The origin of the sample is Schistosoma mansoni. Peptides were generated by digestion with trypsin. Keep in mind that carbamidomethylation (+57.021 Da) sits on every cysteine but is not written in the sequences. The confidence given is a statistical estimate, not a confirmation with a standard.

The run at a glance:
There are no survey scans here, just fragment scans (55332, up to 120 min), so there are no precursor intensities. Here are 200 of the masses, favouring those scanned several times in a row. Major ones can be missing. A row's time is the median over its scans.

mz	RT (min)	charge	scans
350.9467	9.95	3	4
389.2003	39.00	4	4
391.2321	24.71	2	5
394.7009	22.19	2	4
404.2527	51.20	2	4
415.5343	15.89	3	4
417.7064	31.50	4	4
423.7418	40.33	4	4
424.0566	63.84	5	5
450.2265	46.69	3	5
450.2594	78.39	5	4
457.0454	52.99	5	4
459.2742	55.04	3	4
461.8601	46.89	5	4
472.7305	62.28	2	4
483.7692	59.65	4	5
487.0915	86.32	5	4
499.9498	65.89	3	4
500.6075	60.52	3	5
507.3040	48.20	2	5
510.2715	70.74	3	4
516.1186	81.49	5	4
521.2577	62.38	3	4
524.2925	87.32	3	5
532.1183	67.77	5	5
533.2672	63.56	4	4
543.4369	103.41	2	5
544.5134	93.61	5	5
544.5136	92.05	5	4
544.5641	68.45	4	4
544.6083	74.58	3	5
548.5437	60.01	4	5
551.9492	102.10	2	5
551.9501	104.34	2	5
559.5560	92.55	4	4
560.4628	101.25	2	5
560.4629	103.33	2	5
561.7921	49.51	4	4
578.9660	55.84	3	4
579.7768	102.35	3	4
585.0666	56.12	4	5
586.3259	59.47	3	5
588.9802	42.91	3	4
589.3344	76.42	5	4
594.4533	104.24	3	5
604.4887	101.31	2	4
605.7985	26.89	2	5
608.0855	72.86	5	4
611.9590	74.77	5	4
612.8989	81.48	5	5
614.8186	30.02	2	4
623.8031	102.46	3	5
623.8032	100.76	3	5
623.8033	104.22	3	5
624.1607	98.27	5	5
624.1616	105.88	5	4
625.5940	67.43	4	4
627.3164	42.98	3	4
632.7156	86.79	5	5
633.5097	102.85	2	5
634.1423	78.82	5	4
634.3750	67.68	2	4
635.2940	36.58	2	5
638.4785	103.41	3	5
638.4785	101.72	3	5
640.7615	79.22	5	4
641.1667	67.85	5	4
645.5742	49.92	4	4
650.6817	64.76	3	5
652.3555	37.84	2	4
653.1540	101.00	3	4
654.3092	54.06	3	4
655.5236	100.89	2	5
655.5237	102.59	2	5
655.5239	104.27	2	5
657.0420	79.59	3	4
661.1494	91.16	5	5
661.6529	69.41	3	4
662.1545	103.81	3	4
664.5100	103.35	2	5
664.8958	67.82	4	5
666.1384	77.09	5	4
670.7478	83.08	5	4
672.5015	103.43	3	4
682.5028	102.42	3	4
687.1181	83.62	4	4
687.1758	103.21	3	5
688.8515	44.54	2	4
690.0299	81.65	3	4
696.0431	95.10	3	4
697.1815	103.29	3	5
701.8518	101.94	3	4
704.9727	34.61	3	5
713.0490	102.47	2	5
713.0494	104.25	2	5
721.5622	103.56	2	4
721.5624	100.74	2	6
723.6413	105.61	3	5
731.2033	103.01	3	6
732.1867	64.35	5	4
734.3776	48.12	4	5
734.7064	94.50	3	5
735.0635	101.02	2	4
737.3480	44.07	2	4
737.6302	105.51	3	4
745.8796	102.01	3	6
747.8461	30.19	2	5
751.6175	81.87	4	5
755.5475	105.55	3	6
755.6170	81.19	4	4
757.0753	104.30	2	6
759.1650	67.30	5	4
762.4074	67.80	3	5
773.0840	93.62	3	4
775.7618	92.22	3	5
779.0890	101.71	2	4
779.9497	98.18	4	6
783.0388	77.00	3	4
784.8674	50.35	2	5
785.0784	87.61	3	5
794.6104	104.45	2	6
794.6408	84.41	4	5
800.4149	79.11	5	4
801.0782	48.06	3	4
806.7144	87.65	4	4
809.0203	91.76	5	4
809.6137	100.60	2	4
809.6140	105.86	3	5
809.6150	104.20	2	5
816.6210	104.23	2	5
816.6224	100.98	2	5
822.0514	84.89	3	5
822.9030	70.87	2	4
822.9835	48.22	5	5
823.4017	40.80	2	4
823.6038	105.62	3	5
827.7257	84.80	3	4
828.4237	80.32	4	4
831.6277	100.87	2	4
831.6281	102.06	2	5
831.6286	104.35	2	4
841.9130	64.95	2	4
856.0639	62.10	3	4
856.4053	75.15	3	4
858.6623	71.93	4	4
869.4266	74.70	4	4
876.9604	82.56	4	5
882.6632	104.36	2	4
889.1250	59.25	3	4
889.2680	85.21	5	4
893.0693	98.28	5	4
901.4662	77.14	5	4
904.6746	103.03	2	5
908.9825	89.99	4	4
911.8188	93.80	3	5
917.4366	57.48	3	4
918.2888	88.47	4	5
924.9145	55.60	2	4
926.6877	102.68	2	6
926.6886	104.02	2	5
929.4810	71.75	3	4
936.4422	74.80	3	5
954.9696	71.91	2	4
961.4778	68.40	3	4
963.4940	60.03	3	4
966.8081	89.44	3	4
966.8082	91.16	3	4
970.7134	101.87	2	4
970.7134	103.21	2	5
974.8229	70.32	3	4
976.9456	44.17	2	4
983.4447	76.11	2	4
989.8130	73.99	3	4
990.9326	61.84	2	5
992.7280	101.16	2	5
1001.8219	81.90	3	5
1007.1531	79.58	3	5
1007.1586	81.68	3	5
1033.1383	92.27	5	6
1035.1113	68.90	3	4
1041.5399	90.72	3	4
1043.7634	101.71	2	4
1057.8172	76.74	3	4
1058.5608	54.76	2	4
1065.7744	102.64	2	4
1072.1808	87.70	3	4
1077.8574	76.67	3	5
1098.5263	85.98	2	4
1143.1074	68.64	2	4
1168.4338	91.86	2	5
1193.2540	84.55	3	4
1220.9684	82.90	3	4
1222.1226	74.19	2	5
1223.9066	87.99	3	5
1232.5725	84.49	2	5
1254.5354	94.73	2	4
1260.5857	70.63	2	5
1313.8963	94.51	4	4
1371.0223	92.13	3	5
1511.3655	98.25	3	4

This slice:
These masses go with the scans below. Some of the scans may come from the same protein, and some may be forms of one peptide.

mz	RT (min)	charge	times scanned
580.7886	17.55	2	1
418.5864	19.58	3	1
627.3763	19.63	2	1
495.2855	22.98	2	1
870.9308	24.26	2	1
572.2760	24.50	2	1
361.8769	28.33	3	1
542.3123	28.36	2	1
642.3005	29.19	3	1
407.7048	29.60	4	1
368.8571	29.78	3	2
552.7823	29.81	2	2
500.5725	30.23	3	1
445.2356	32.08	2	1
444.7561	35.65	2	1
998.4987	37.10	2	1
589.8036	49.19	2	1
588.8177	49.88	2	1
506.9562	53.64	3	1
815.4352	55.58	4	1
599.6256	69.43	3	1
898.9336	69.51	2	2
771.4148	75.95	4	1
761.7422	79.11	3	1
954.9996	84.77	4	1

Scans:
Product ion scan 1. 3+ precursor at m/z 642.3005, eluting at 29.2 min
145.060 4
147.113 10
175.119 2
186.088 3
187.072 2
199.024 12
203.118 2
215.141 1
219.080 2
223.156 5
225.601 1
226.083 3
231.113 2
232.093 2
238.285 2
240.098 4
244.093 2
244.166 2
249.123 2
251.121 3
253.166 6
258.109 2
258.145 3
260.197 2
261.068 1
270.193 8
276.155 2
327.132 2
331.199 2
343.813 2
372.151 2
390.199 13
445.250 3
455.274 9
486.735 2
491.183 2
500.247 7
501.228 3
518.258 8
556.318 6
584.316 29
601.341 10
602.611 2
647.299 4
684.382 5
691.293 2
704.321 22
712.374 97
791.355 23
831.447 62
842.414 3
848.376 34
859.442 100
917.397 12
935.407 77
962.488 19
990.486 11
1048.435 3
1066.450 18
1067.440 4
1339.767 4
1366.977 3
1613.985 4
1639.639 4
Plausible peptides:
* LRANEQFMSGSGEQNEK - very strong
Protein: Kinesin heavy chain (A0A3Q0KBF8)
Assignments: 145.060 (SG internal) | 147.113 (y1) | 186.088 (AN internal) | 187.072 (GE internal) | 219.080 (MS internal) | 226.083 (NE-H2O internal) | 232.093 (SGS internal) | 240.098 (EQ-H2O internal) | 244.093 (NE internal) | 251.121 (y4-NH3++) | 253.166 (b2-NH3) | 258.109 (EQ internal) | 258.145 (y2-H2O) | 270.193 (b2) | 276.155 (y2) | 372.151 (NEQ internal) | 390.199 (y3) | 455.274 (b4) | 500.247 (y4-H2O) | 501.228 (y4-NH3) | 518.258 (y4) | 556.318 (a5) | 584.316 (b5) | 647.299 (y5) | 684.382 (a6) | 704.321 (y6) | 712.374 (b6) | 791.355 (y7) | 831.447 (a7) | 842.414 (b7-NH3) | 848.376 (y8) | 859.442 (b7) | 917.397 (y9-H2O) | 935.407 (y9) | 962.488 (a8) | 990.486 (b8) | 1048.435 (y10-H2O) | 1066.450 (y10)

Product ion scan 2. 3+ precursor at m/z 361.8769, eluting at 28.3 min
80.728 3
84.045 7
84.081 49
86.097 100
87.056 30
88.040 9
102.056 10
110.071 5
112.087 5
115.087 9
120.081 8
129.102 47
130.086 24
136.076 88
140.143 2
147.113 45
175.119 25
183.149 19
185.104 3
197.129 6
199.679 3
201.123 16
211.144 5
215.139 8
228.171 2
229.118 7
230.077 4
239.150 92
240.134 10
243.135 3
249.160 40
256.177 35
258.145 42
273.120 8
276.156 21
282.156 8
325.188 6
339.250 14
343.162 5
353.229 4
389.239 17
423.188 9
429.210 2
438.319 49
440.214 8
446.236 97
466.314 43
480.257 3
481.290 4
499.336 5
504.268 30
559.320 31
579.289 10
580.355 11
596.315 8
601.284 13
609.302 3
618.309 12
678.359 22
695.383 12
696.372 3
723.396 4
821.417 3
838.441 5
Plausible peptides:
* VRPLNDLEK - very strong
Protein: Kinesin heavy chain (A0A3Q0KBF8)
Assignments: 84.045 (immonium E-H2O) | 84.081 (immonium K-NH3) | 86.097 (immonium L/I) | 87.056 (immonium N) | 88.040 (immonium D) | 102.056 (immonium E) | 112.087 (immonium R-NH3) | 120.081 (b2-NH3++) | 129.102 (y1-H2O) | 130.086 (y1-NH3) | 147.113 (y1) | 183.149 (PL-CO internal) | 201.123 (DL-CO internal) | 211.144 (PL internal) | 215.139 (LE-CO internal) | 229.118 (DL internal) | 230.077 (ND internal) | 239.150 (b2-NH3) | 243.135 (LE internal) | 256.177 (b2) | 258.145 (y2-H2O) | 276.156 (y2) | 325.188 (PLN internal) | 343.162 (LND internal) | 353.229 (b3) | 389.239 (y3) | 438.319 (a4) | 440.214 (PLND internal) | 466.314 (b4) | 481.290 (RPLN internal) | 504.268 (y4) | 580.355 (b5) | 601.284 (y5-NH3) | 618.309 (y5) | 678.359 (b6-NH3) | 695.383 (b6)

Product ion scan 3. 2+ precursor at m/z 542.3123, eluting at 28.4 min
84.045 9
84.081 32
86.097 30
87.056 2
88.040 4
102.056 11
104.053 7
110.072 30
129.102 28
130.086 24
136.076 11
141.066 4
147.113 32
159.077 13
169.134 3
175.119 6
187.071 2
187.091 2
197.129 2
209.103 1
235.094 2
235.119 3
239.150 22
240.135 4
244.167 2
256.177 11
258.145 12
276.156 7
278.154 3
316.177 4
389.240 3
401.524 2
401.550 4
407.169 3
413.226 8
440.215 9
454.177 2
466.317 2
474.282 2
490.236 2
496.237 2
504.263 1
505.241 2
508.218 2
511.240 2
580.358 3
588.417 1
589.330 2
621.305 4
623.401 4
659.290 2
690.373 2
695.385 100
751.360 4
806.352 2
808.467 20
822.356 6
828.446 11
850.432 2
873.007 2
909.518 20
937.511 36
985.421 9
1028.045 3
The same neutral mass as scan 2, at another charge and at about the same time. Shared peaks include that scan's b2, b4, b5, b6, y1, y2, y3 and y4.
Plausible peptides:
* VRPLNDLEK - very strong
Protein: Kinesin heavy chain (A0A3Q0KBF8)
Assignments: 84.045 (immonium E-H2O) | 84.081 (immonium K-NH3) | 86.097 (immonium L/I) | 87.056 (immonium N) | 88.040 (immonium D) | 102.056 (immonium E) | 129.102 (y1-H2O) | 130.086 (y1-NH3) | 147.113 (y1) | 239.150 (b2-NH3) | 256.177 (b2) | 258.145 (y2-H2O) | 276.156 (y2) | 389.240 (y3) | 440.215 (PLND internal) | 466.317 (b4) | 504.263 (y4) | 580.358 (b5) | 695.385 (b6) | 808.467 (b7) | 828.446 (y7) | 909.518 (a8) | 937.511 (b8)
Looks chimeric with: DAEDAHYYMDHTR (3+), giving 175.119 (y1) | 187.071 (b2) | 413.226 (y3) | 659.290 (y5) | 822.356 (y6) | 985.421 (y7)

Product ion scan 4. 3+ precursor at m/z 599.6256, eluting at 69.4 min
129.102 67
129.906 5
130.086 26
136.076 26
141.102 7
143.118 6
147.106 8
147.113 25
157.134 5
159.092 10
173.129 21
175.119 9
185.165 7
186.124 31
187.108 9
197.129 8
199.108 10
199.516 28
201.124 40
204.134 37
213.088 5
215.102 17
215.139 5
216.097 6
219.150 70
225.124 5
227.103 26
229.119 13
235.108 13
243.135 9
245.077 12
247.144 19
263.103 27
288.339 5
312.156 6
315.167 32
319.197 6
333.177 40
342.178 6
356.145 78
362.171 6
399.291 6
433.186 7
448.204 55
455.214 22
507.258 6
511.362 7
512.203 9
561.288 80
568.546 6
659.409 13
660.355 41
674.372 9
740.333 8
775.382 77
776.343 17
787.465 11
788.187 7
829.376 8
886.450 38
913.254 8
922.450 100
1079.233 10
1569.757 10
Plausible peptides:
* FVSSPEEVFDVIDEGK - very strong
Protein: Kinesin heavy chain (A0A3Q0KBF8)
Assignments: 129.102 (y1-H2O) | 130.086 (y1-NH3) | 147.113 (y1) | 186.124 (y2-H2O) | 187.108 (y2-NH3) | 199.108 (PE-CO internal) | 201.124 (EV-CO internal) | 204.134 (y2) | 215.102 (DV internal) | 219.150 (a2) | 227.103 (PE internal) | 229.119 (EV internal) | 235.108 (FD-CO internal) | 245.077 (DE internal) | 247.144 (b2) | 263.103 (FD internal) | 315.167 (y3-H2O) | 333.177 (y3) | 356.145 (PEE internal) | 362.171 (VFD internal) | 448.204 (y4) | 455.214 (PEEV internal) | 561.288 (y5) | 660.355 (y6) | 775.382 (y7) | 776.343 (b7) | 922.450 (y8)

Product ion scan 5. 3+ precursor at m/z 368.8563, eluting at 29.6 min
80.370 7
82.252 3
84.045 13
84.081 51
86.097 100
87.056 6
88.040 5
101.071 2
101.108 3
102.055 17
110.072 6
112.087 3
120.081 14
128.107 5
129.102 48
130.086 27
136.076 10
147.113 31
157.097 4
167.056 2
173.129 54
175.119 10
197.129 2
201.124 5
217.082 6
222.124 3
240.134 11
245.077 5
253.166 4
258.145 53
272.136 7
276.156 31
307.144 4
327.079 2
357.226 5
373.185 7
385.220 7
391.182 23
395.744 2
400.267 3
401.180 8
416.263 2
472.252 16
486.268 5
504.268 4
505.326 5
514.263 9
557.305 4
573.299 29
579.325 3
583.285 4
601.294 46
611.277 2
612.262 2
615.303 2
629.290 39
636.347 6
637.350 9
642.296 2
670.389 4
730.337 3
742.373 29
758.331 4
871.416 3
Plausible peptides:
* SLRDELDEK - very strong
Protein: Kinesin heavy chain (A0A3Q0KBF8)
Assignments: 84.045 (immonium E-H2O) | 84.081 (immonium K-NH3) | 86.097 (immonium L/I) | 88.040 (immonium D) | 101.108 (immonium K) | 102.055 (immonium E) | 112.087 (immonium R-NH3) | 129.102 (y1-H2O) | 130.086 (y1-NH3) | 147.113 (y1) | 173.129 (a2) | 201.124 (b2) | 217.082 (DE-CO internal) | 245.077 (DE internal) | 258.145 (y2-H2O) | 272.136 (RD internal) | 276.156 (y2) | 357.226 (b3) | 385.220 (LRD internal) | 391.182 (y3) | 401.180 (RDE internal) | 472.252 (b4) | 504.268 (y4) | 514.263 (LRDE internal) | 573.299 (a5) | 583.285 (b5-H2O) | 601.294 (b5) | 615.303 (y5-H2O)

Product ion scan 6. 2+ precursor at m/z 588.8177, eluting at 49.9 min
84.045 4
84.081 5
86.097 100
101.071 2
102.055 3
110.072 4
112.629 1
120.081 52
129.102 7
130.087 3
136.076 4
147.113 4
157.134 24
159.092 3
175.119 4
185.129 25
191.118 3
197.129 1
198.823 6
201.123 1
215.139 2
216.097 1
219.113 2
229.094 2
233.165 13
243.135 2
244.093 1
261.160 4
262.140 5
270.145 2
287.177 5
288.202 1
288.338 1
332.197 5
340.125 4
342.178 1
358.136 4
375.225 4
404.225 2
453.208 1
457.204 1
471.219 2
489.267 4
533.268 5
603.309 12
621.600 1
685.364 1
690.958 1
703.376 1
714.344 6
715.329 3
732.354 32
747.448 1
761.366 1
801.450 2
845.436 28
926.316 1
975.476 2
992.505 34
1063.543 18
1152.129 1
Plausible peptides:
* IAFLENNLDK - very strong
Protein: Kinesin heavy chain (A0A3Q0KBF8)
Assignments: 84.045 (immonium E-H2O) | 84.081 (immonium K-NH3) | 86.097 (immonium L/I) | 102.055 (immonium E) | 120.081 (immonium F) | 129.102 (y1-H2O) | 130.087 (y1-NH3) | 147.113 (y1) | 157.134 (a2) | 185.129 (b2) | 191.118 (AF-CO internal) | 215.139 (LE-CO internal) | 216.097 (EN-CO internal) | 219.113 (AF internal) | 229.094 (NN internal) | 233.165 (FL-CO internal) | 243.135 (LE internal) | 244.093 (EN internal) | 261.160 (FL internal) | 262.140 (y2) | 332.197 (b3) | 340.125 (ENN-H2O internal) | 342.178 (NNL internal) | 358.136 (ENN internal) | 375.225 (y3) | 457.204 (NNLD internal) | 471.219 (LENN internal) | 489.267 (y4) | 603.309 (y5) | 714.344 (y6-H2O) | 715.329 (y6-NH3) | 732.354 (y6) | 845.436 (y7) | 975.476 (y8-NH3) | 992.505 (y8) | 1063.543 (y9)

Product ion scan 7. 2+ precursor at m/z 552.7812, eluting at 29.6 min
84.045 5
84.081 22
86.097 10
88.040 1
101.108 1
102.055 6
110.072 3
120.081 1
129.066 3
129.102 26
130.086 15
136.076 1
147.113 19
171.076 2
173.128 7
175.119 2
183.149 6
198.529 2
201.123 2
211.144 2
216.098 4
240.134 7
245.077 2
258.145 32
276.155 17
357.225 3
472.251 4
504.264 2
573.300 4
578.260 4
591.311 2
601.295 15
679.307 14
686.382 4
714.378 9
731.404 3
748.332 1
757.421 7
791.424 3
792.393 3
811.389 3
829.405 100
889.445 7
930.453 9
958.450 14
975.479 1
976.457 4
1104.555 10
The same neutral mass as scan 5, at another charge and at about the same time. Recurring here: that scan's b2, b3, b4, b5, y1, y2 and y4.
Plausible peptides:
* SLRDELDEK - very strong
Protein: Kinesin heavy chain (A0A3Q0KBF8)
Assignments: 84.045 (immonium E-H2O) | 84.081 (immonium K-NH3) | 86.097 (immonium L/I) | 88.040 (immonium D) | 101.108 (immonium K) | 102.055 (immonium E) | 129.102 (y1-H2O) | 130.086 (y1-NH3) | 147.113 (y1) | 173.128 (a2) | 201.123 (b2) | 245.077 (DE internal) | 258.145 (y2-H2O) | 276.155 (y2) | 357.225 (b3) | 472.251 (b4) | 504.264 (y4) | 573.300 (a5) | 601.295 (b5) | 686.382 (a6) | 714.378 (b6) | 748.332 (y6) | 811.389 (b7-H2O) | 829.405 (b7) | 930.453 (a8) | 958.450 (b8) | 1104.555 (precursor)

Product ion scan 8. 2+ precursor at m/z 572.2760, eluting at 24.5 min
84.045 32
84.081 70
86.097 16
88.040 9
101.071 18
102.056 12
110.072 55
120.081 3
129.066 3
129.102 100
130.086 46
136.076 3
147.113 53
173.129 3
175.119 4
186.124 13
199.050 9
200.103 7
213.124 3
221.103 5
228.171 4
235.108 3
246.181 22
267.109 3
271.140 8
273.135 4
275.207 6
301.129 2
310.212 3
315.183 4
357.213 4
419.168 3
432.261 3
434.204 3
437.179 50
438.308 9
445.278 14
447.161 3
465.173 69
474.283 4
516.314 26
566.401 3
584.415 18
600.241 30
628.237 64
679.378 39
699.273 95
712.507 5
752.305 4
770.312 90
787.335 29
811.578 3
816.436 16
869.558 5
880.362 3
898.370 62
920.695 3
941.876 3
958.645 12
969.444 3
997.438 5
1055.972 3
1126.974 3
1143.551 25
Plausible peptides:
* [-17.0265]-QSEHYAAQVK - very strong
Protein: Kinesin heavy chain (A0A3Q0KBF8)
Assignments: 84.045 (a1) | 84.081 (immonium K-NH3) | 101.071 (immonium Q) | 102.056 (immonium E) | 110.072 (immonium H) | 129.102 (y1-H2O) | 130.086 (y1-NH3) | 136.076 (immonium Y) | 147.113 (y1) | 200.103 (AQ internal) | 228.171 (y2-H2O) | 235.108 (YA internal) | 246.181 (y2) | 267.109 (EH internal) | 271.140 (AAQ internal) | 273.135 (HY-CO internal) | 301.129 (HY internal) | 357.213 (y3-NH3) | 434.204 (YAAQ internal) | 437.179 (a4) | 445.278 (y4) | 447.161 (b4-H2O) | 465.173 (b4) | 516.314 (y5) | 600.241 (a5) | 628.237 (b5) | 679.378 (y6) | 699.273 (b6) | 752.305 (b7-H2O) | 770.312 (b7) | 816.436 (y7) | 880.362 (b8-H2O) | 898.370 (b8) | 969.444 (a9) | 997.438 (b9) | 1143.551 (precursor)

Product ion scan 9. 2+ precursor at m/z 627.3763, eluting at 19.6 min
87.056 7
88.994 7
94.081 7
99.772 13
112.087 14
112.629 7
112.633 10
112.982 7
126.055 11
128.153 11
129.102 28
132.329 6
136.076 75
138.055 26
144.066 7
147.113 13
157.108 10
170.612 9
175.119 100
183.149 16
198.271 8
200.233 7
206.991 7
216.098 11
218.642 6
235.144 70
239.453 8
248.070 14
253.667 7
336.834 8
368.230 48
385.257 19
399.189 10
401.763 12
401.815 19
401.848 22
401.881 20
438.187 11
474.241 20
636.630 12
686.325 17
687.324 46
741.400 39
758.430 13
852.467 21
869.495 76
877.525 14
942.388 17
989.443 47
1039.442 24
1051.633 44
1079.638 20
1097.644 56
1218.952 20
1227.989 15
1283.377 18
Plausible peptides:
* RGQSQIAKPIR - strong
Protein: Kinesin heavy chain (A0A3Q0KBF8)
Assignments: 112.087 (immonium R-NH3) | 157.108 (y1-H2O) | 175.119 (y1) | 368.230 (y3-NH3) | 385.257 (y3) | 741.400 (b7) | 852.467 (b8-NH3) | 869.495 (b8) | 1051.633 (a10) | 1079.638 (b10) | 1097.644 (y10)

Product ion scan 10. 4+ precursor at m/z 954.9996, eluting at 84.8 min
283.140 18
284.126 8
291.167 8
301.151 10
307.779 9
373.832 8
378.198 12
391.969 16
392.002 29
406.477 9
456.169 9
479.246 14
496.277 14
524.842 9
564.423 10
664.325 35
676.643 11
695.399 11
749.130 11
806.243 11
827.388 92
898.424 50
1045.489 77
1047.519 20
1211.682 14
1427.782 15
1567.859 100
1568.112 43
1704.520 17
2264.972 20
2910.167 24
Plausible peptides:
* ATQLEVYEIVAKPIVADVLNGYNGTIFAYGQTSSGK - strong
Protein: Kinesin heavy chain (A0A3Q0KBF8)
Assignments: 283.140 (b3-H2O) | 284.126 (b3-NH3) | 291.167 (y3) | 301.151 (b3) | 378.198 (y4) | 479.246 (y5) | 496.277 (PIVAD internal) | 664.325 (y7) | 827.388 (y8) | 898.424 (y9) | 1045.489 (y10)

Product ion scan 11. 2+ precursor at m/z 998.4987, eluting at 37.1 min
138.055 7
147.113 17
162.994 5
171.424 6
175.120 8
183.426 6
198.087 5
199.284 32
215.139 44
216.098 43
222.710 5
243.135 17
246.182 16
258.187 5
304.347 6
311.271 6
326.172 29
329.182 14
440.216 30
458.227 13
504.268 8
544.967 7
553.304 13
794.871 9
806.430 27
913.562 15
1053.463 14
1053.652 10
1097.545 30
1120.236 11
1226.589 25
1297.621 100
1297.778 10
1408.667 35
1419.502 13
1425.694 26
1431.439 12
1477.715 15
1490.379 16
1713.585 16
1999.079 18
Plausible peptides:
* EITNLQAEYQSSKEEVK - very strong
Protein: Kinesin heavy chain (A0A3Q0KBF8)
Assignments: 147.113 (y1) | 198.087 (TN-H2O internal) | 215.139 (a2) | 216.098 (TN internal) | 243.135 (b2) | 246.182 (y2) | 326.172 (b3-H2O) | 329.182 (ITN internal) | 440.216 (b4-H2O) | 458.227 (b4) | 504.268 (y4) | 553.304 (b5-H2O) | 806.430 (y7) | 1097.545 (y9) | 1226.589 (y10) | 1297.621 (y11) | 1408.667 (y12-NH3) | 1425.694 (y12)

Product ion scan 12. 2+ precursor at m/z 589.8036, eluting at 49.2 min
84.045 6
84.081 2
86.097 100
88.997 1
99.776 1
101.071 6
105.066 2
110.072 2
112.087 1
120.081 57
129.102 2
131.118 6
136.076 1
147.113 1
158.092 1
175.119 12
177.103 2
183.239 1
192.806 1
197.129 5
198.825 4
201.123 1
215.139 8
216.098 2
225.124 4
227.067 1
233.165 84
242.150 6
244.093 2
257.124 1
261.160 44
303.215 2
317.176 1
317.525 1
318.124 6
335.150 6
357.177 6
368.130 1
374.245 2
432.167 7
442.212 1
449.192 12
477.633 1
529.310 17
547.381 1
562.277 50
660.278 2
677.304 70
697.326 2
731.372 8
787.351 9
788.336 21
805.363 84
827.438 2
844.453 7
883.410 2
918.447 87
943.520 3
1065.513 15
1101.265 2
Plausible peptides:
* LFIQDLNCR - very strong
Protein: Kinesin heavy chain (A0A3Q0KBF8)
Assignments: 84.045 (immonium Q-NH3) | 86.097 (immonium L/I) | 101.071 (immonium Q) | 112.087 (immonium R-NH3) | 120.081 (immonium F) | 158.092 (y1-NH3) | 175.119 (y1) | 216.098 (QD-CO internal) | 233.165 (a2) | 242.150 (IQ internal) | 244.093 (QD internal) | 261.160 (b2) | 318.124 (y2-NH3) | 335.150 (y2) | 357.177 (IQD internal) | 374.245 (b3) | 432.167 (y3-NH3) | 449.192 (y3) | 562.277 (y4) | 660.278 (y5-NH3) | 677.304 (y5) | 787.351 (y6-H2O) | 788.336 (y6-NH3) | 805.363 (y6) | 827.438 (b7-NH3) | 844.453 (b7) | 918.447 (y7) | 1065.513 (y8)

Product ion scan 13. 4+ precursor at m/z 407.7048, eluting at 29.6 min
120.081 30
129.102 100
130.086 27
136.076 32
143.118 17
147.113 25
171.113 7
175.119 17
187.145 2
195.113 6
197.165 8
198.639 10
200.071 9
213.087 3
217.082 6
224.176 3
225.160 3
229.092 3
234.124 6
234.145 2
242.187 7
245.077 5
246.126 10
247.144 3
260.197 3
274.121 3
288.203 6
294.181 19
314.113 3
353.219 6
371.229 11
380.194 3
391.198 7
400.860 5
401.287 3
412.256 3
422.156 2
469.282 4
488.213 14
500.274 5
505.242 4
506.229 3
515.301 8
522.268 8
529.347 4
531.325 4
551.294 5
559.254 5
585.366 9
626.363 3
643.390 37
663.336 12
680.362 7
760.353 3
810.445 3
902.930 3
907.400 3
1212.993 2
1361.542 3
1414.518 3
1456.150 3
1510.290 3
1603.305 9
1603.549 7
Plausible peptides:
* KLEEYKDEANNFK - very strong
Protein: Kinesin heavy chain (A0A3Q0KBF8)
Assignments: 120.081 (immonium F) | 129.102 (y1-H2O) | 130.086 (y1-NH3) | 136.076 (immonium Y) | 147.113 (y1) | 224.176 (b2-H2O) | 225.160 (b2-NH3) | 242.187 (b2) | 294.181 (y2) | 353.219 (b3-H2O) | 371.229 (b3) | 391.198 (y3-NH3) | 422.156 (EEY internal) | 500.274 (b4) | 505.242 (y4-NH3) | 522.268 (y4) | 663.336 (b5)

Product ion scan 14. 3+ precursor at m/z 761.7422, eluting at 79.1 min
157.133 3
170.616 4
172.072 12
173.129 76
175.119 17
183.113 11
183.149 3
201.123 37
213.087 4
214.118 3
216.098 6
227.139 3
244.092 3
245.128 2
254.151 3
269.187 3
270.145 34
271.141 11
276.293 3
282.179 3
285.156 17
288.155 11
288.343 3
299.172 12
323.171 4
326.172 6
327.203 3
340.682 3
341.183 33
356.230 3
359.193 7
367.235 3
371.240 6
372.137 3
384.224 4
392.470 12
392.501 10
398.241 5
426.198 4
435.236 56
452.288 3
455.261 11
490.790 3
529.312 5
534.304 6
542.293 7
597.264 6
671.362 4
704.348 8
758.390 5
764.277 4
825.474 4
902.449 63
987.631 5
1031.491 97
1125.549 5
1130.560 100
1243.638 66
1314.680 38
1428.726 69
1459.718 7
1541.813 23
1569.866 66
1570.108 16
Plausible peptides:
* SLSALGNVINALVEGSSHVPYR - very strong
Protein: Kinesin heavy chain (A0A3Q0KBF8)
Assignments: 172.072 (GN internal) | 173.129 (a2) | 175.119 (y1) | 183.113 (b2-H2O) | 201.123 (b2) | 214.118 (NV internal) | 270.145 (b3-H2O) | 271.141 (GNV internal) | 285.156 (LGN internal) | 288.155 (b3) | 299.172 (INA internal) | 327.203 (NVI internal) | 341.183 (b4-H2O) | 359.193 (b4) | 384.224 (LGNV internal) | 398.241 (VINA internal) | 435.236 (y3) | 534.304 (y4) | 671.362 (y5) | 758.390 (y6) | 902.449 (y8) | 1031.491 (y9) | 1130.560 (y10) | 1243.638 (y11) | 1314.680 (y12) | 1428.726 (y13) | 1541.813 (y14)

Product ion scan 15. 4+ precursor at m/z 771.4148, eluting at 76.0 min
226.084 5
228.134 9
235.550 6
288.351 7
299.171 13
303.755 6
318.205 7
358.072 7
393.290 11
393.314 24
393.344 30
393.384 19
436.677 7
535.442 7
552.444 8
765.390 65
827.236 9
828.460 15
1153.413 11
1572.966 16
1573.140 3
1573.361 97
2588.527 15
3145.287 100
Plausible peptides:
* NINKSLSALGNVINALVEGSSHVPYRDSK - weak
Protein: Kinesin heavy chain (A0A3Q0KBF8), if the peptide is right
Assignments: 228.134 (b2) | 765.390 (y6) | 828.460 (b8)

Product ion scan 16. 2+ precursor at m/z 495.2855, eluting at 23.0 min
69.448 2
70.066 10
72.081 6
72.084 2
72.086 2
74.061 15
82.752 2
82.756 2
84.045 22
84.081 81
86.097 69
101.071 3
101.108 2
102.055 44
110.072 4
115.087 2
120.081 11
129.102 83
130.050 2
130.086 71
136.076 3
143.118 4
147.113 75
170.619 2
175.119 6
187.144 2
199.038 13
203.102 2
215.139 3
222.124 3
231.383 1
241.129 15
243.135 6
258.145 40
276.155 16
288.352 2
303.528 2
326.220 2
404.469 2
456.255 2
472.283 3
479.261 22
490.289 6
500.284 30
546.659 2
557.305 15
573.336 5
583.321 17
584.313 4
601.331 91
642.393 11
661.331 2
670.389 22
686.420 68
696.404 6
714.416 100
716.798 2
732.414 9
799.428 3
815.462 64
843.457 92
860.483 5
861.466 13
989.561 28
Plausible peptides:
* TRIETLEK - weak
* TRLETLEK - weak
These differ only by I and L, which have the same mass.
Protein: Kinesin heavy chain (A0A3Q0KBF8)
Assignments, taking the likeliest candidate: 74.061 (a1) | 84.045 (immonium E-H2O) | 84.081 (immonium K-NH3) | 86.097 (immonium L/I) | 101.108 (immonium K) | 102.055 (immonium E) | 129.102 (y1-H2O) | 130.086 (y1-NH3) | 147.113 (y1) | 187.144 (TL-CO internal) | 215.139 (TL internal) | 241.129 (b2-NH3) | 243.135 (IE internal) | 258.145 (y2-H2O) | 276.155 (y2) | 490.289 (y4) | 500.284 (b4) | 573.336 (a5) | 583.321 (b5-H2O) | 601.331 (b5) | 686.420 (a6) | 696.404 (b6-H2O) | 714.416 (b6) | 732.414 (y6) | 815.462 (a7) | 843.457 (b7) | 989.561 (precursor)

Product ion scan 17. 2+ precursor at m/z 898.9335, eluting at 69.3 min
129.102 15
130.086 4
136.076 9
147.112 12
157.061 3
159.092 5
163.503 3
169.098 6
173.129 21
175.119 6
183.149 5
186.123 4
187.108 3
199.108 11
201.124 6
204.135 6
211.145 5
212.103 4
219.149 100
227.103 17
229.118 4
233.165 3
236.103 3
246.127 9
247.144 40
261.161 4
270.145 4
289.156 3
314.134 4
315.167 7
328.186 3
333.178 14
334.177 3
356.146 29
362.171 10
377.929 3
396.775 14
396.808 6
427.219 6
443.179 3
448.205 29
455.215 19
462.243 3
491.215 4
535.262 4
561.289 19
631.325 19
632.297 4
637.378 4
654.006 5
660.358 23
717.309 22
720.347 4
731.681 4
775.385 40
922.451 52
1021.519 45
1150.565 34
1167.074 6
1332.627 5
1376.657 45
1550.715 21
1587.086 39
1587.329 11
Same neutral mass as scan 4, at another charge and at about the same time. Recurring here: that scan's y1, y2, y3, y4, y5, y6, y7 and y8.
Plausible peptides:
* FVSSPEEVFDVIDEGK - very strong
Protein: Kinesin heavy chain (A0A3Q0KBF8)
Assignments: 129.102 (y1-H2O) | 130.086 (y1-NH3) | 147.112 (y1) | 186.123 (y2-H2O) | 187.108 (y2-NH3) | 199.108 (PE-CO internal) | 201.124 (EV-CO internal) | 204.135 (y2) | 219.149 (a2) | 227.103 (PE internal) | 229.118 (EV internal) | 247.144 (b2) | 314.134 (SPE internal) | 315.167 (y3-H2O) | 328.186 (DVI internal) | 333.178 (y3) | 334.177 (b3) | 356.146 (PEE internal) | 362.171 (VFD internal) | 443.179 (SPEE internal) | 448.205 (y4) | 455.215 (PEEV internal) | 491.215 (EVFD internal) | 561.289 (y5) | 660.358 (y6) | 717.309 (PEEVFD internal) | 775.385 (y7) | 922.451 (y8) | 1021.519 (y9) | 1150.565 (y10) | 1376.657 (y12) | 1550.715 (y14)

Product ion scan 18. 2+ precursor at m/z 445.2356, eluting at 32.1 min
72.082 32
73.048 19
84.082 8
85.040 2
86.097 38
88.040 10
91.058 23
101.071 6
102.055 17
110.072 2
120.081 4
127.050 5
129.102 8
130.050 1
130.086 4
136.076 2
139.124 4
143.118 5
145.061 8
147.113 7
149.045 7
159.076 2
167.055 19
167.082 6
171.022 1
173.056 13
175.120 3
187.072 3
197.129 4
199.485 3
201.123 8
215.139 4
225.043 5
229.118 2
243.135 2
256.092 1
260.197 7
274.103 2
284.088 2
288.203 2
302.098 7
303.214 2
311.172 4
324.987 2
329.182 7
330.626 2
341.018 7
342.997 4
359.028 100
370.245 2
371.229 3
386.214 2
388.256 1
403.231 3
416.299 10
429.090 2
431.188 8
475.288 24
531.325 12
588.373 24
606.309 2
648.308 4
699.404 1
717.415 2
Plausible peptides:
* DGELSQLK - very strong
Protein: Kinesin heavy chain (A0A3Q0KBF8)
Assignments: 84.082 (immonium K-NH3) | 86.097 (immonium L/I) | 88.040 (a1) | 101.071 (immonium Q) | 102.055 (immonium E) | 129.102 (y1-H2O) | 130.086 (y1-NH3) | 145.061 (a2) | 147.113 (y1) | 173.056 (b2) | 260.197 (y2) | 274.103 (a3) | 284.088 (b3-H2O) | 302.098 (b3) | 311.172 (LSQ-H2O internal) | 329.182 (LSQ internal) | 370.245 (y3-H2O) | 371.229 (y3-NH3) | 388.256 (y3) | 475.288 (y4) | 588.373 (y5) | 699.404 (y6-H2O) | 717.415 (y6)

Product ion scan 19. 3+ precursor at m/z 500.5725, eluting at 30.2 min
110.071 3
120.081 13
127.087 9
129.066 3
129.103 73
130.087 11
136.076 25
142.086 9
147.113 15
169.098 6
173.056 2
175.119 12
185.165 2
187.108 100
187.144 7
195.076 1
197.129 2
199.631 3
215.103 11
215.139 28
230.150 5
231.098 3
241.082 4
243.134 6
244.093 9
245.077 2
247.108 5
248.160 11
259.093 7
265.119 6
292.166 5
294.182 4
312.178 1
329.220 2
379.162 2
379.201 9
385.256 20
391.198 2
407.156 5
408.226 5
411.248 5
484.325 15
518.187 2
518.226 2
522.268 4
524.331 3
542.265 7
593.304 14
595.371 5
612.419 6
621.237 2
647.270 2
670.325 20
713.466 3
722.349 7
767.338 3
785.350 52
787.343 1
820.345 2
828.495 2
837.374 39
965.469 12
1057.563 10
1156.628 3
Against scan 13, the neutral mass is about 128.09 Da lighter. The peaks in common include scan 13's y1, y2 and y4. Shifted by that mass: that scan's b3 to 243.134 (b2 here).
Plausible peptides:
* LEEYKDEANNFK - very strong
Protein: Kinesin heavy chain (A0A3Q0KBF8)
Assignments: 120.081 (immonium F) | 129.103 (y1-H2O) | 130.087 (y1-NH3) | 136.076 (immonium Y) | 147.113 (y1) | 215.139 (a2) | 243.134 (b2) | 294.182 (y2) | 391.198 (y3-NH3) | 408.226 (y3) | 522.268 (y4) | 593.304 (y5) | 722.349 (y6) | 820.345 (y7-NH3) | 837.374 (y7) | 965.469 (y8)
Looks chimeric with: KTLVDNDTKVPLR (3+), giving 175.119 (y1) | 230.150 (b2) | 385.256 (y3) | 484.325 (y4) | 612.419 (y5) | 713.466 (y6) | 828.495 (y7) | 1057.563 (y9) | 1156.628 (y10)

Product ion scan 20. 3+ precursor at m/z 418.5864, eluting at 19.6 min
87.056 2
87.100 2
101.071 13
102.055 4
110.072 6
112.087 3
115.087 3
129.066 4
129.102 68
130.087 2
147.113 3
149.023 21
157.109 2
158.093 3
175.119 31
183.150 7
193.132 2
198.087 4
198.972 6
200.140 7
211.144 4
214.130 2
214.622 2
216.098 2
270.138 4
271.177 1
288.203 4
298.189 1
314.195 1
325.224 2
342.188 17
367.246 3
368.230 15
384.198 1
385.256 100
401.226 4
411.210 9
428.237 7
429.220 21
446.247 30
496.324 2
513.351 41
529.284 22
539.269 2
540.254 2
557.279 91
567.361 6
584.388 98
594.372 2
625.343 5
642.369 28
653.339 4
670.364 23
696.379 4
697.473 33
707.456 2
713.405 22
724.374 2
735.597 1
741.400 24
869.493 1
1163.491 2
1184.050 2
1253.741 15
Same neutral mass as scan 9, at another charge and at about the same time. Recurring here: that scan's b7, b8, y1 and y3.
Plausible peptides:
* RGQSQIAKPIR - very strong
Protein: Kinesin heavy chain (A0A3Q0KBF8)
Assignments: 101.071 (immonium Q) | 112.087 (immonium R-NH3) | 157.109 (y1-H2O) | 158.093 (y1-NH3) | 175.119 (y1) | 183.150 (PI-CO internal) | 193.132 (y3++) | 198.087 (QS-H2O internal) | 200.140 (AK internal) | 211.144 (PI internal) | 214.130 (b2) | 216.098 (QS internal) | 270.138 (b5-H2O++) | 271.177 (y2-NH3) | 288.203 (y2) | 314.195 (a3) | 342.188 (b3) | 367.246 (y3-H2O) | 368.230 (y3-NH3) | 385.256 (y3) | 401.226 (a4) | 411.210 (b4-H2O) | 429.220 (b4) | 496.324 (y4-NH3) | 513.351 (y4) | 529.284 (a5) | 539.269 (b5-H2O) | 540.254 (b5-NH3) | 557.279 (b5) | 567.361 (y5-NH3) | 584.388 (y5) | 642.369 (a6) | 653.339 (b6-NH3) | 670.364 (b6) | 697.473 (y6) | 713.405 (a7) | 724.374 (b7-NH3) | 741.400 (b7) | 869.493 (b8) | 1253.741 (precursor)

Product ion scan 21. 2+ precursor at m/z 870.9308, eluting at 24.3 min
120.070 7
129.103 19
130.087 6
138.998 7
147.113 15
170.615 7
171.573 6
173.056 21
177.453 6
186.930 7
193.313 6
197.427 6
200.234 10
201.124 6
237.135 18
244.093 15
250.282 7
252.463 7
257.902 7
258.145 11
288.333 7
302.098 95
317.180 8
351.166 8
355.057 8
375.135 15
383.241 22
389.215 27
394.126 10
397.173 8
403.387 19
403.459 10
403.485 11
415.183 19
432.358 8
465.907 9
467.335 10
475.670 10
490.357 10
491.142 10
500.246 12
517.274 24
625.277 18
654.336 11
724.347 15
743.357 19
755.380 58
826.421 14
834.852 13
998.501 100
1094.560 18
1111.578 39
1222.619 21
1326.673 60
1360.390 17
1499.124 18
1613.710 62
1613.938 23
Compared with scan 18, this peptide measures about 851.39 Da heavier. Shared peaks include that scan's b2, b3 and y1. Shifted by that mass: that scan's y2 to 1111.578 (y9 here), y4 to 1326.673 (y11 here).
Plausible peptides:
* DGELSQLKDTHQNQK - very strong
Protein: Kinesin heavy chain (A0A3Q0KBF8)
Assignments: 129.103 (y1-H2O) | 130.087 (y1-NH3) | 147.113 (y1) | 173.056 (b2) | 201.124 (LS internal) | 258.145 (y2-NH3) | 302.098 (b3) | 389.215 (y3) | 397.173 (b4-H2O) | 415.183 (b4) | 500.246 (y4-NH3) | 517.274 (y4) | 654.336 (y5) | 743.357 (b7) | 755.380 (y6) | 998.501 (y8) | 1094.560 (y9-NH3) | 1111.578 (y9) | 1222.619 (y10-NH3) | 1326.673 (y11)

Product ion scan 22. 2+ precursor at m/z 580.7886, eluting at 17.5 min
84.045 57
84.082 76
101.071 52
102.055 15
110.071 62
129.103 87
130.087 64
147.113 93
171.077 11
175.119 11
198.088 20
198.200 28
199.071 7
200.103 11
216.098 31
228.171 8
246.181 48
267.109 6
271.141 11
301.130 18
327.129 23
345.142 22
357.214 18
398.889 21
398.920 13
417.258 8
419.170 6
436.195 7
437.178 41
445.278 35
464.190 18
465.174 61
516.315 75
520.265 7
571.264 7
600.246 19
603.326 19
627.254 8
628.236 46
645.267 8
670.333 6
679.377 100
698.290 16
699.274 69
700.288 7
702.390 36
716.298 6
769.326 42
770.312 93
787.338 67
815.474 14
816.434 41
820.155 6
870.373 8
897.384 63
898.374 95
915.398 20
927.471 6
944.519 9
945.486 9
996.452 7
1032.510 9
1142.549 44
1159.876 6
Against scan 8, this peptide measures about 17.03 Da heavier. Shared peaks include scan 8's y1, y2, y4, y5, y6 and y7. Shifted by that mass: that scan's b5 to 645.267, b6 to 716.298, b7 to 787.338, b8 to 915.398.
Plausible peptides:
* QSEHYAAQVK - very strong
Protein: Kinesin heavy chain (A0A3Q0KBF8)
Assignments: 84.045 (immonium E-H2O) | 84.082 (immonium K-NH3) | 101.071 (a1) | 102.055 (immonium E) | 110.071 (immonium H) | 129.103 (y1-H2O) | 130.087 (y1-NH3) | 147.113 (y1) | 198.088 (b2-H2O) | 199.071 (b2-NH3) | 200.103 (AQ internal) | 216.098 (b2) | 228.171 (y2-H2O) | 246.181 (y2) | 267.109 (EH internal) | 271.141 (AAQ internal) | 301.130 (HY internal) | 327.129 (b3-H2O) | 345.142 (b3) | 357.214 (y3-NH3) | 445.278 (y4) | 464.190 (b4-H2O) | 465.174 (b4-NH3) | 516.315 (y5) | 627.254 (b5-H2O) | 628.236 (b5-NH3) | 645.267 (b5) | 679.377 (y6) | 698.290 (b6-H2O) | 699.274 (b6-NH3) | 716.298 (b6) | 769.326 (b7-H2O) | 770.312 (b7-NH3) | 787.338 (b7) | 816.434 (y7) | 897.384 (b8-H2O) | 898.374 (b8-NH3) | 915.398 (b8) | 927.471 (y8-H2O) | 945.486 (y8) | 996.452 (b9-H2O) | 1032.510 (y9)

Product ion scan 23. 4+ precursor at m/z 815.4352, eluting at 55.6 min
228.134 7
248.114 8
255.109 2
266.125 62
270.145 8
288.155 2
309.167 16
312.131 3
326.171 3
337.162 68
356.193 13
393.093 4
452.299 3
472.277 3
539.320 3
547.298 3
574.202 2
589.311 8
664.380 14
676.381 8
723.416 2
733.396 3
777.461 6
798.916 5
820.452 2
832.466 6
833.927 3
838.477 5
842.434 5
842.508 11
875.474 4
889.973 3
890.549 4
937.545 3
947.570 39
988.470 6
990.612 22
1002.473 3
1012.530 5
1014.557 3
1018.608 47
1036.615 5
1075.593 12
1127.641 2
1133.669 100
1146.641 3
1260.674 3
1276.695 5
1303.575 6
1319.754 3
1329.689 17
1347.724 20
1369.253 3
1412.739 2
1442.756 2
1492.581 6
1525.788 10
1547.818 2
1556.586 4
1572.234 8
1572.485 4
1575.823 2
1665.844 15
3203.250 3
Plausible peptides:
* AGHAPITNLHGVSGVGGASINSQPVVRPDLLGAP - strong
Protein: Kinesin heavy chain (A0A3Q0KBF8)
Assignments: 228.134 (NL internal) | 248.114 (b3-H2O) | 266.125 (b3) | 309.167 (a4) | 326.171 (PDL internal) | 337.162 (b4) | 452.299 (PVVR internal) | 539.320 (PITNL internal) | 547.298 (b6) | 664.380 (PVVRPD internal) | 676.381 (PITNLH internal) | 798.916 (b18++) | 838.477 (y8) | 842.434 (b19++) | 875.474 (b9) | 889.973 (b20-H2O++) | 937.545 (y9) | 1012.530 (b10) | 1018.608 (y10-H2O) | 1036.615 (y10) | 1133.669 (y11) | 1347.724 (y28-H2O++) | 1442.756 (b30-H2O++) | 1525.788 (b17) | 1665.844 (b19-H2O)

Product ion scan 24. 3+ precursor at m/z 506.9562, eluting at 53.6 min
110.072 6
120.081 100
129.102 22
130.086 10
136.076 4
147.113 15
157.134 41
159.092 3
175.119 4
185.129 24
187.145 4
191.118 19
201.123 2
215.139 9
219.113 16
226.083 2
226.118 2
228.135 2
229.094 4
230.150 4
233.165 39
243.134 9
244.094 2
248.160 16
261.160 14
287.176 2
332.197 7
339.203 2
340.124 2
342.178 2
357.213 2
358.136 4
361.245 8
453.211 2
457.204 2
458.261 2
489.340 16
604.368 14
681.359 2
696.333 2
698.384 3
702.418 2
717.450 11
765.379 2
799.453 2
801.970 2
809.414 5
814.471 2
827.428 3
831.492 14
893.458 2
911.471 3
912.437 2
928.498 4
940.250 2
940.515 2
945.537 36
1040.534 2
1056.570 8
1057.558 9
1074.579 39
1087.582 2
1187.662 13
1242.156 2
Relative to scan 6, the neutral mass is about 342.23 Da heavier. The peaks in common include scan 6's b2, b3 and y1. Moved by the same mass: that scan's y2 to 604.368 (y5 here), y3 to 717.450 (y6 here), y4 to 831.492 (y7 here), y5 to 945.537 (y8 here), y6 to 1074.579 (y9 here).
Plausible peptides:
* IAFLENNLDKLTK - very strong
Protein: Kinesin heavy chain (A0A3Q0KBF8)
Assignments: 120.081 (immonium F) | 129.102 (y1-H2O) | 130.086 (y1-NH3) | 147.113 (y1) | 157.134 (a2) | 185.129 (b2) | 187.145 (LT-CO internal) | 191.118 (AF-CO internal) | 215.139 (LT internal) | 219.113 (AF internal) | 226.083 (EN-H2O internal) | 228.135 (NL internal) | 229.094 (NN internal) | 230.150 (y2-H2O) | 233.165 (FL-CO internal) | 243.134 (LE internal) | 244.094 (EN internal) | 248.160 (y2) | 261.160 (FL internal) | 332.197 (b3) | 340.124 (ENN-H2O internal) | 342.178 (NNL internal) | 357.213 (LDK internal) | 358.136 (ENN internal) | 361.245 (y3) | 457.204 (NNLD internal) | 458.261 (DKLT internal) | 489.340 (y4) | 604.368 (y5) | 717.450 (y6) | 814.471 (y7-NH3) | 831.492 (y7) | 945.537 (y8) | 1056.570 (y9-H2O) | 1057.558 (y9-NH3) | 1074.579 (y9) | 1187.662 (y10)

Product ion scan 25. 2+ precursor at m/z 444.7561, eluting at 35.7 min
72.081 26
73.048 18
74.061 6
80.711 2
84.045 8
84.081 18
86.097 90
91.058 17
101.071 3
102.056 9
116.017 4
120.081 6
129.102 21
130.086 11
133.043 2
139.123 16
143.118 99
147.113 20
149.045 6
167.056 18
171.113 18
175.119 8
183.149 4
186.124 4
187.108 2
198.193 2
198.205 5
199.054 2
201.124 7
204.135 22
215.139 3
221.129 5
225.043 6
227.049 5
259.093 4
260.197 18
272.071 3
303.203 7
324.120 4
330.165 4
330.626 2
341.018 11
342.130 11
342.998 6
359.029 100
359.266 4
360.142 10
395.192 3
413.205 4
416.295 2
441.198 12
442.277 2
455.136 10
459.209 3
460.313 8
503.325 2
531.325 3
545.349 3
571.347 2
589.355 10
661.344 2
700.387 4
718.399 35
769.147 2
Plausible peptides:
* GLEETVIK - very strong
Protein: Kinesin heavy chain (A0A3Q0KBF8)
Assignments: 72.081 (immonium V) | 74.061 (immonium T) | 84.045 (immonium E-H2O) | 84.081 (immonium K-NH3) | 86.097 (immonium L/I) | 102.056 (immonium E) | 129.102 (y1-H2O) | 130.086 (y1-NH3) | 143.118 (a2) | 147.113 (y1) | 171.113 (b2) | 201.124 (TV internal) | 259.093 (EE internal) | 260.197 (y2) | 330.165 (ETV internal) | 342.130 (EET-H2O internal) | 359.266 (y3) | 360.142 (EET internal) | 459.209 (EETV internal) | 460.313 (y4) | 571.347 (y5-H2O) | 589.355 (y5) | 700.387 (y6-H2O) | 718.399 (y6)

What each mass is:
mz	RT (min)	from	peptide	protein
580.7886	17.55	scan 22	QSEHYAAQVK	Kinesin heavy chain (A0A3Q0KBF8)
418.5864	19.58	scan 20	RGQSQIAKPIR	Kinesin heavy chain (A0A3Q0KBF8)
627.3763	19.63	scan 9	RGQSQIAKPIR	Kinesin heavy chain (A0A3Q0KBF8)
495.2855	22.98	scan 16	TRIETLEK (I or L uncertain)	Kinesin heavy chain (A0A3Q0KBF8)
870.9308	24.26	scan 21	DGELSQLKDTHQNQK	Kinesin heavy chain (A0A3Q0KBF8)
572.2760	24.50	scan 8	[-17.0265]-QSEHYAAQVK	Kinesin heavy chain (A0A3Q0KBF8)
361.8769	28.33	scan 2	VRPLNDLEK	Kinesin heavy chain (A0A3Q0KBF8)
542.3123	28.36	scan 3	VRPLNDLEK	Kinesin heavy chain (A0A3Q0KBF8)
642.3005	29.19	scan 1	LRANEQFMSGSGEQNEK	Kinesin heavy chain (A0A3Q0KBF8)
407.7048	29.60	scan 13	KLEEYKDEANNFK	Kinesin heavy chain (A0A3Q0KBF8)
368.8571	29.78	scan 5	SLRDELDEK	Kinesin heavy chain (A0A3Q0KBF8)
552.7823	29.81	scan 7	SLRDELDEK	Kinesin heavy chain (A0A3Q0KBF8)
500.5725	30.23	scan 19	LEEYKDEANNFK	Kinesin heavy chain (A0A3Q0KBF8)
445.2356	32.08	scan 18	DGELSQLK	Kinesin heavy chain (A0A3Q0KBF8)
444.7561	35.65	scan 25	GLEETVIK	Kinesin heavy chain (A0A3Q0KBF8)
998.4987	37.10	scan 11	EITNLQAEYQSSKEEVK	Kinesin heavy chain (A0A3Q0KBF8)
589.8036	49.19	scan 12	LFIQDLNCR	Kinesin heavy chain (A0A3Q0KBF8)
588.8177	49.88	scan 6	IAFLENNLDK	Kinesin heavy chain (A0A3Q0KBF8)
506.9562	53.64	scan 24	IAFLENNLDKLTK	Kinesin heavy chain (A0A3Q0KBF8)
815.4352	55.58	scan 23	AGHAPITNLHGVSGVGGASINSQPVVRPDLLGAP	Kinesin heavy chain (A0A3Q0KBF8)
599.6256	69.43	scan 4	FVSSPEEVFDVIDEGK	Kinesin heavy chain (A0A3Q0KBF8)
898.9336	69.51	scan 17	FVSSPEEVFDVIDEGK	Kinesin heavy chain (A0A3Q0KBF8)
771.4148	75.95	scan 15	NINKSLSALGNVINALVEGSSHVPYRDSK (uncertain)	Kinesin heavy chain (A0A3Q0KBF8), if the peptide is right
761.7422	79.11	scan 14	SLSALGNVINALVEGSSHVPYR	Kinesin heavy chain (A0A3Q0KBF8)
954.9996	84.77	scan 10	ATQLEVYEIVAKPIVADVLNGYNGTIFAYGQTSSGK	Kinesin heavy chain (A0A3Q0KBF8)

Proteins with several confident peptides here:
- Scans 1, 2, 3, 4, 5, 6, 7, 8, 9, 10, 11, 12, 13, 14, 16, 17, 18, 19, 20, 21, 22, 23, 24 and 25: 19 peptides of Kinesin heavy chain (A0A3Q0KBF8). These scans cover residues 11-19, 54-89, 170-185, 255-276, 501-517, 562-576, 702-718, 737-755, 758-770, 792-799, 813-820, 831-839, 913-925 and 996-1040 of its 1040 residues. Scan 15 may belong here too.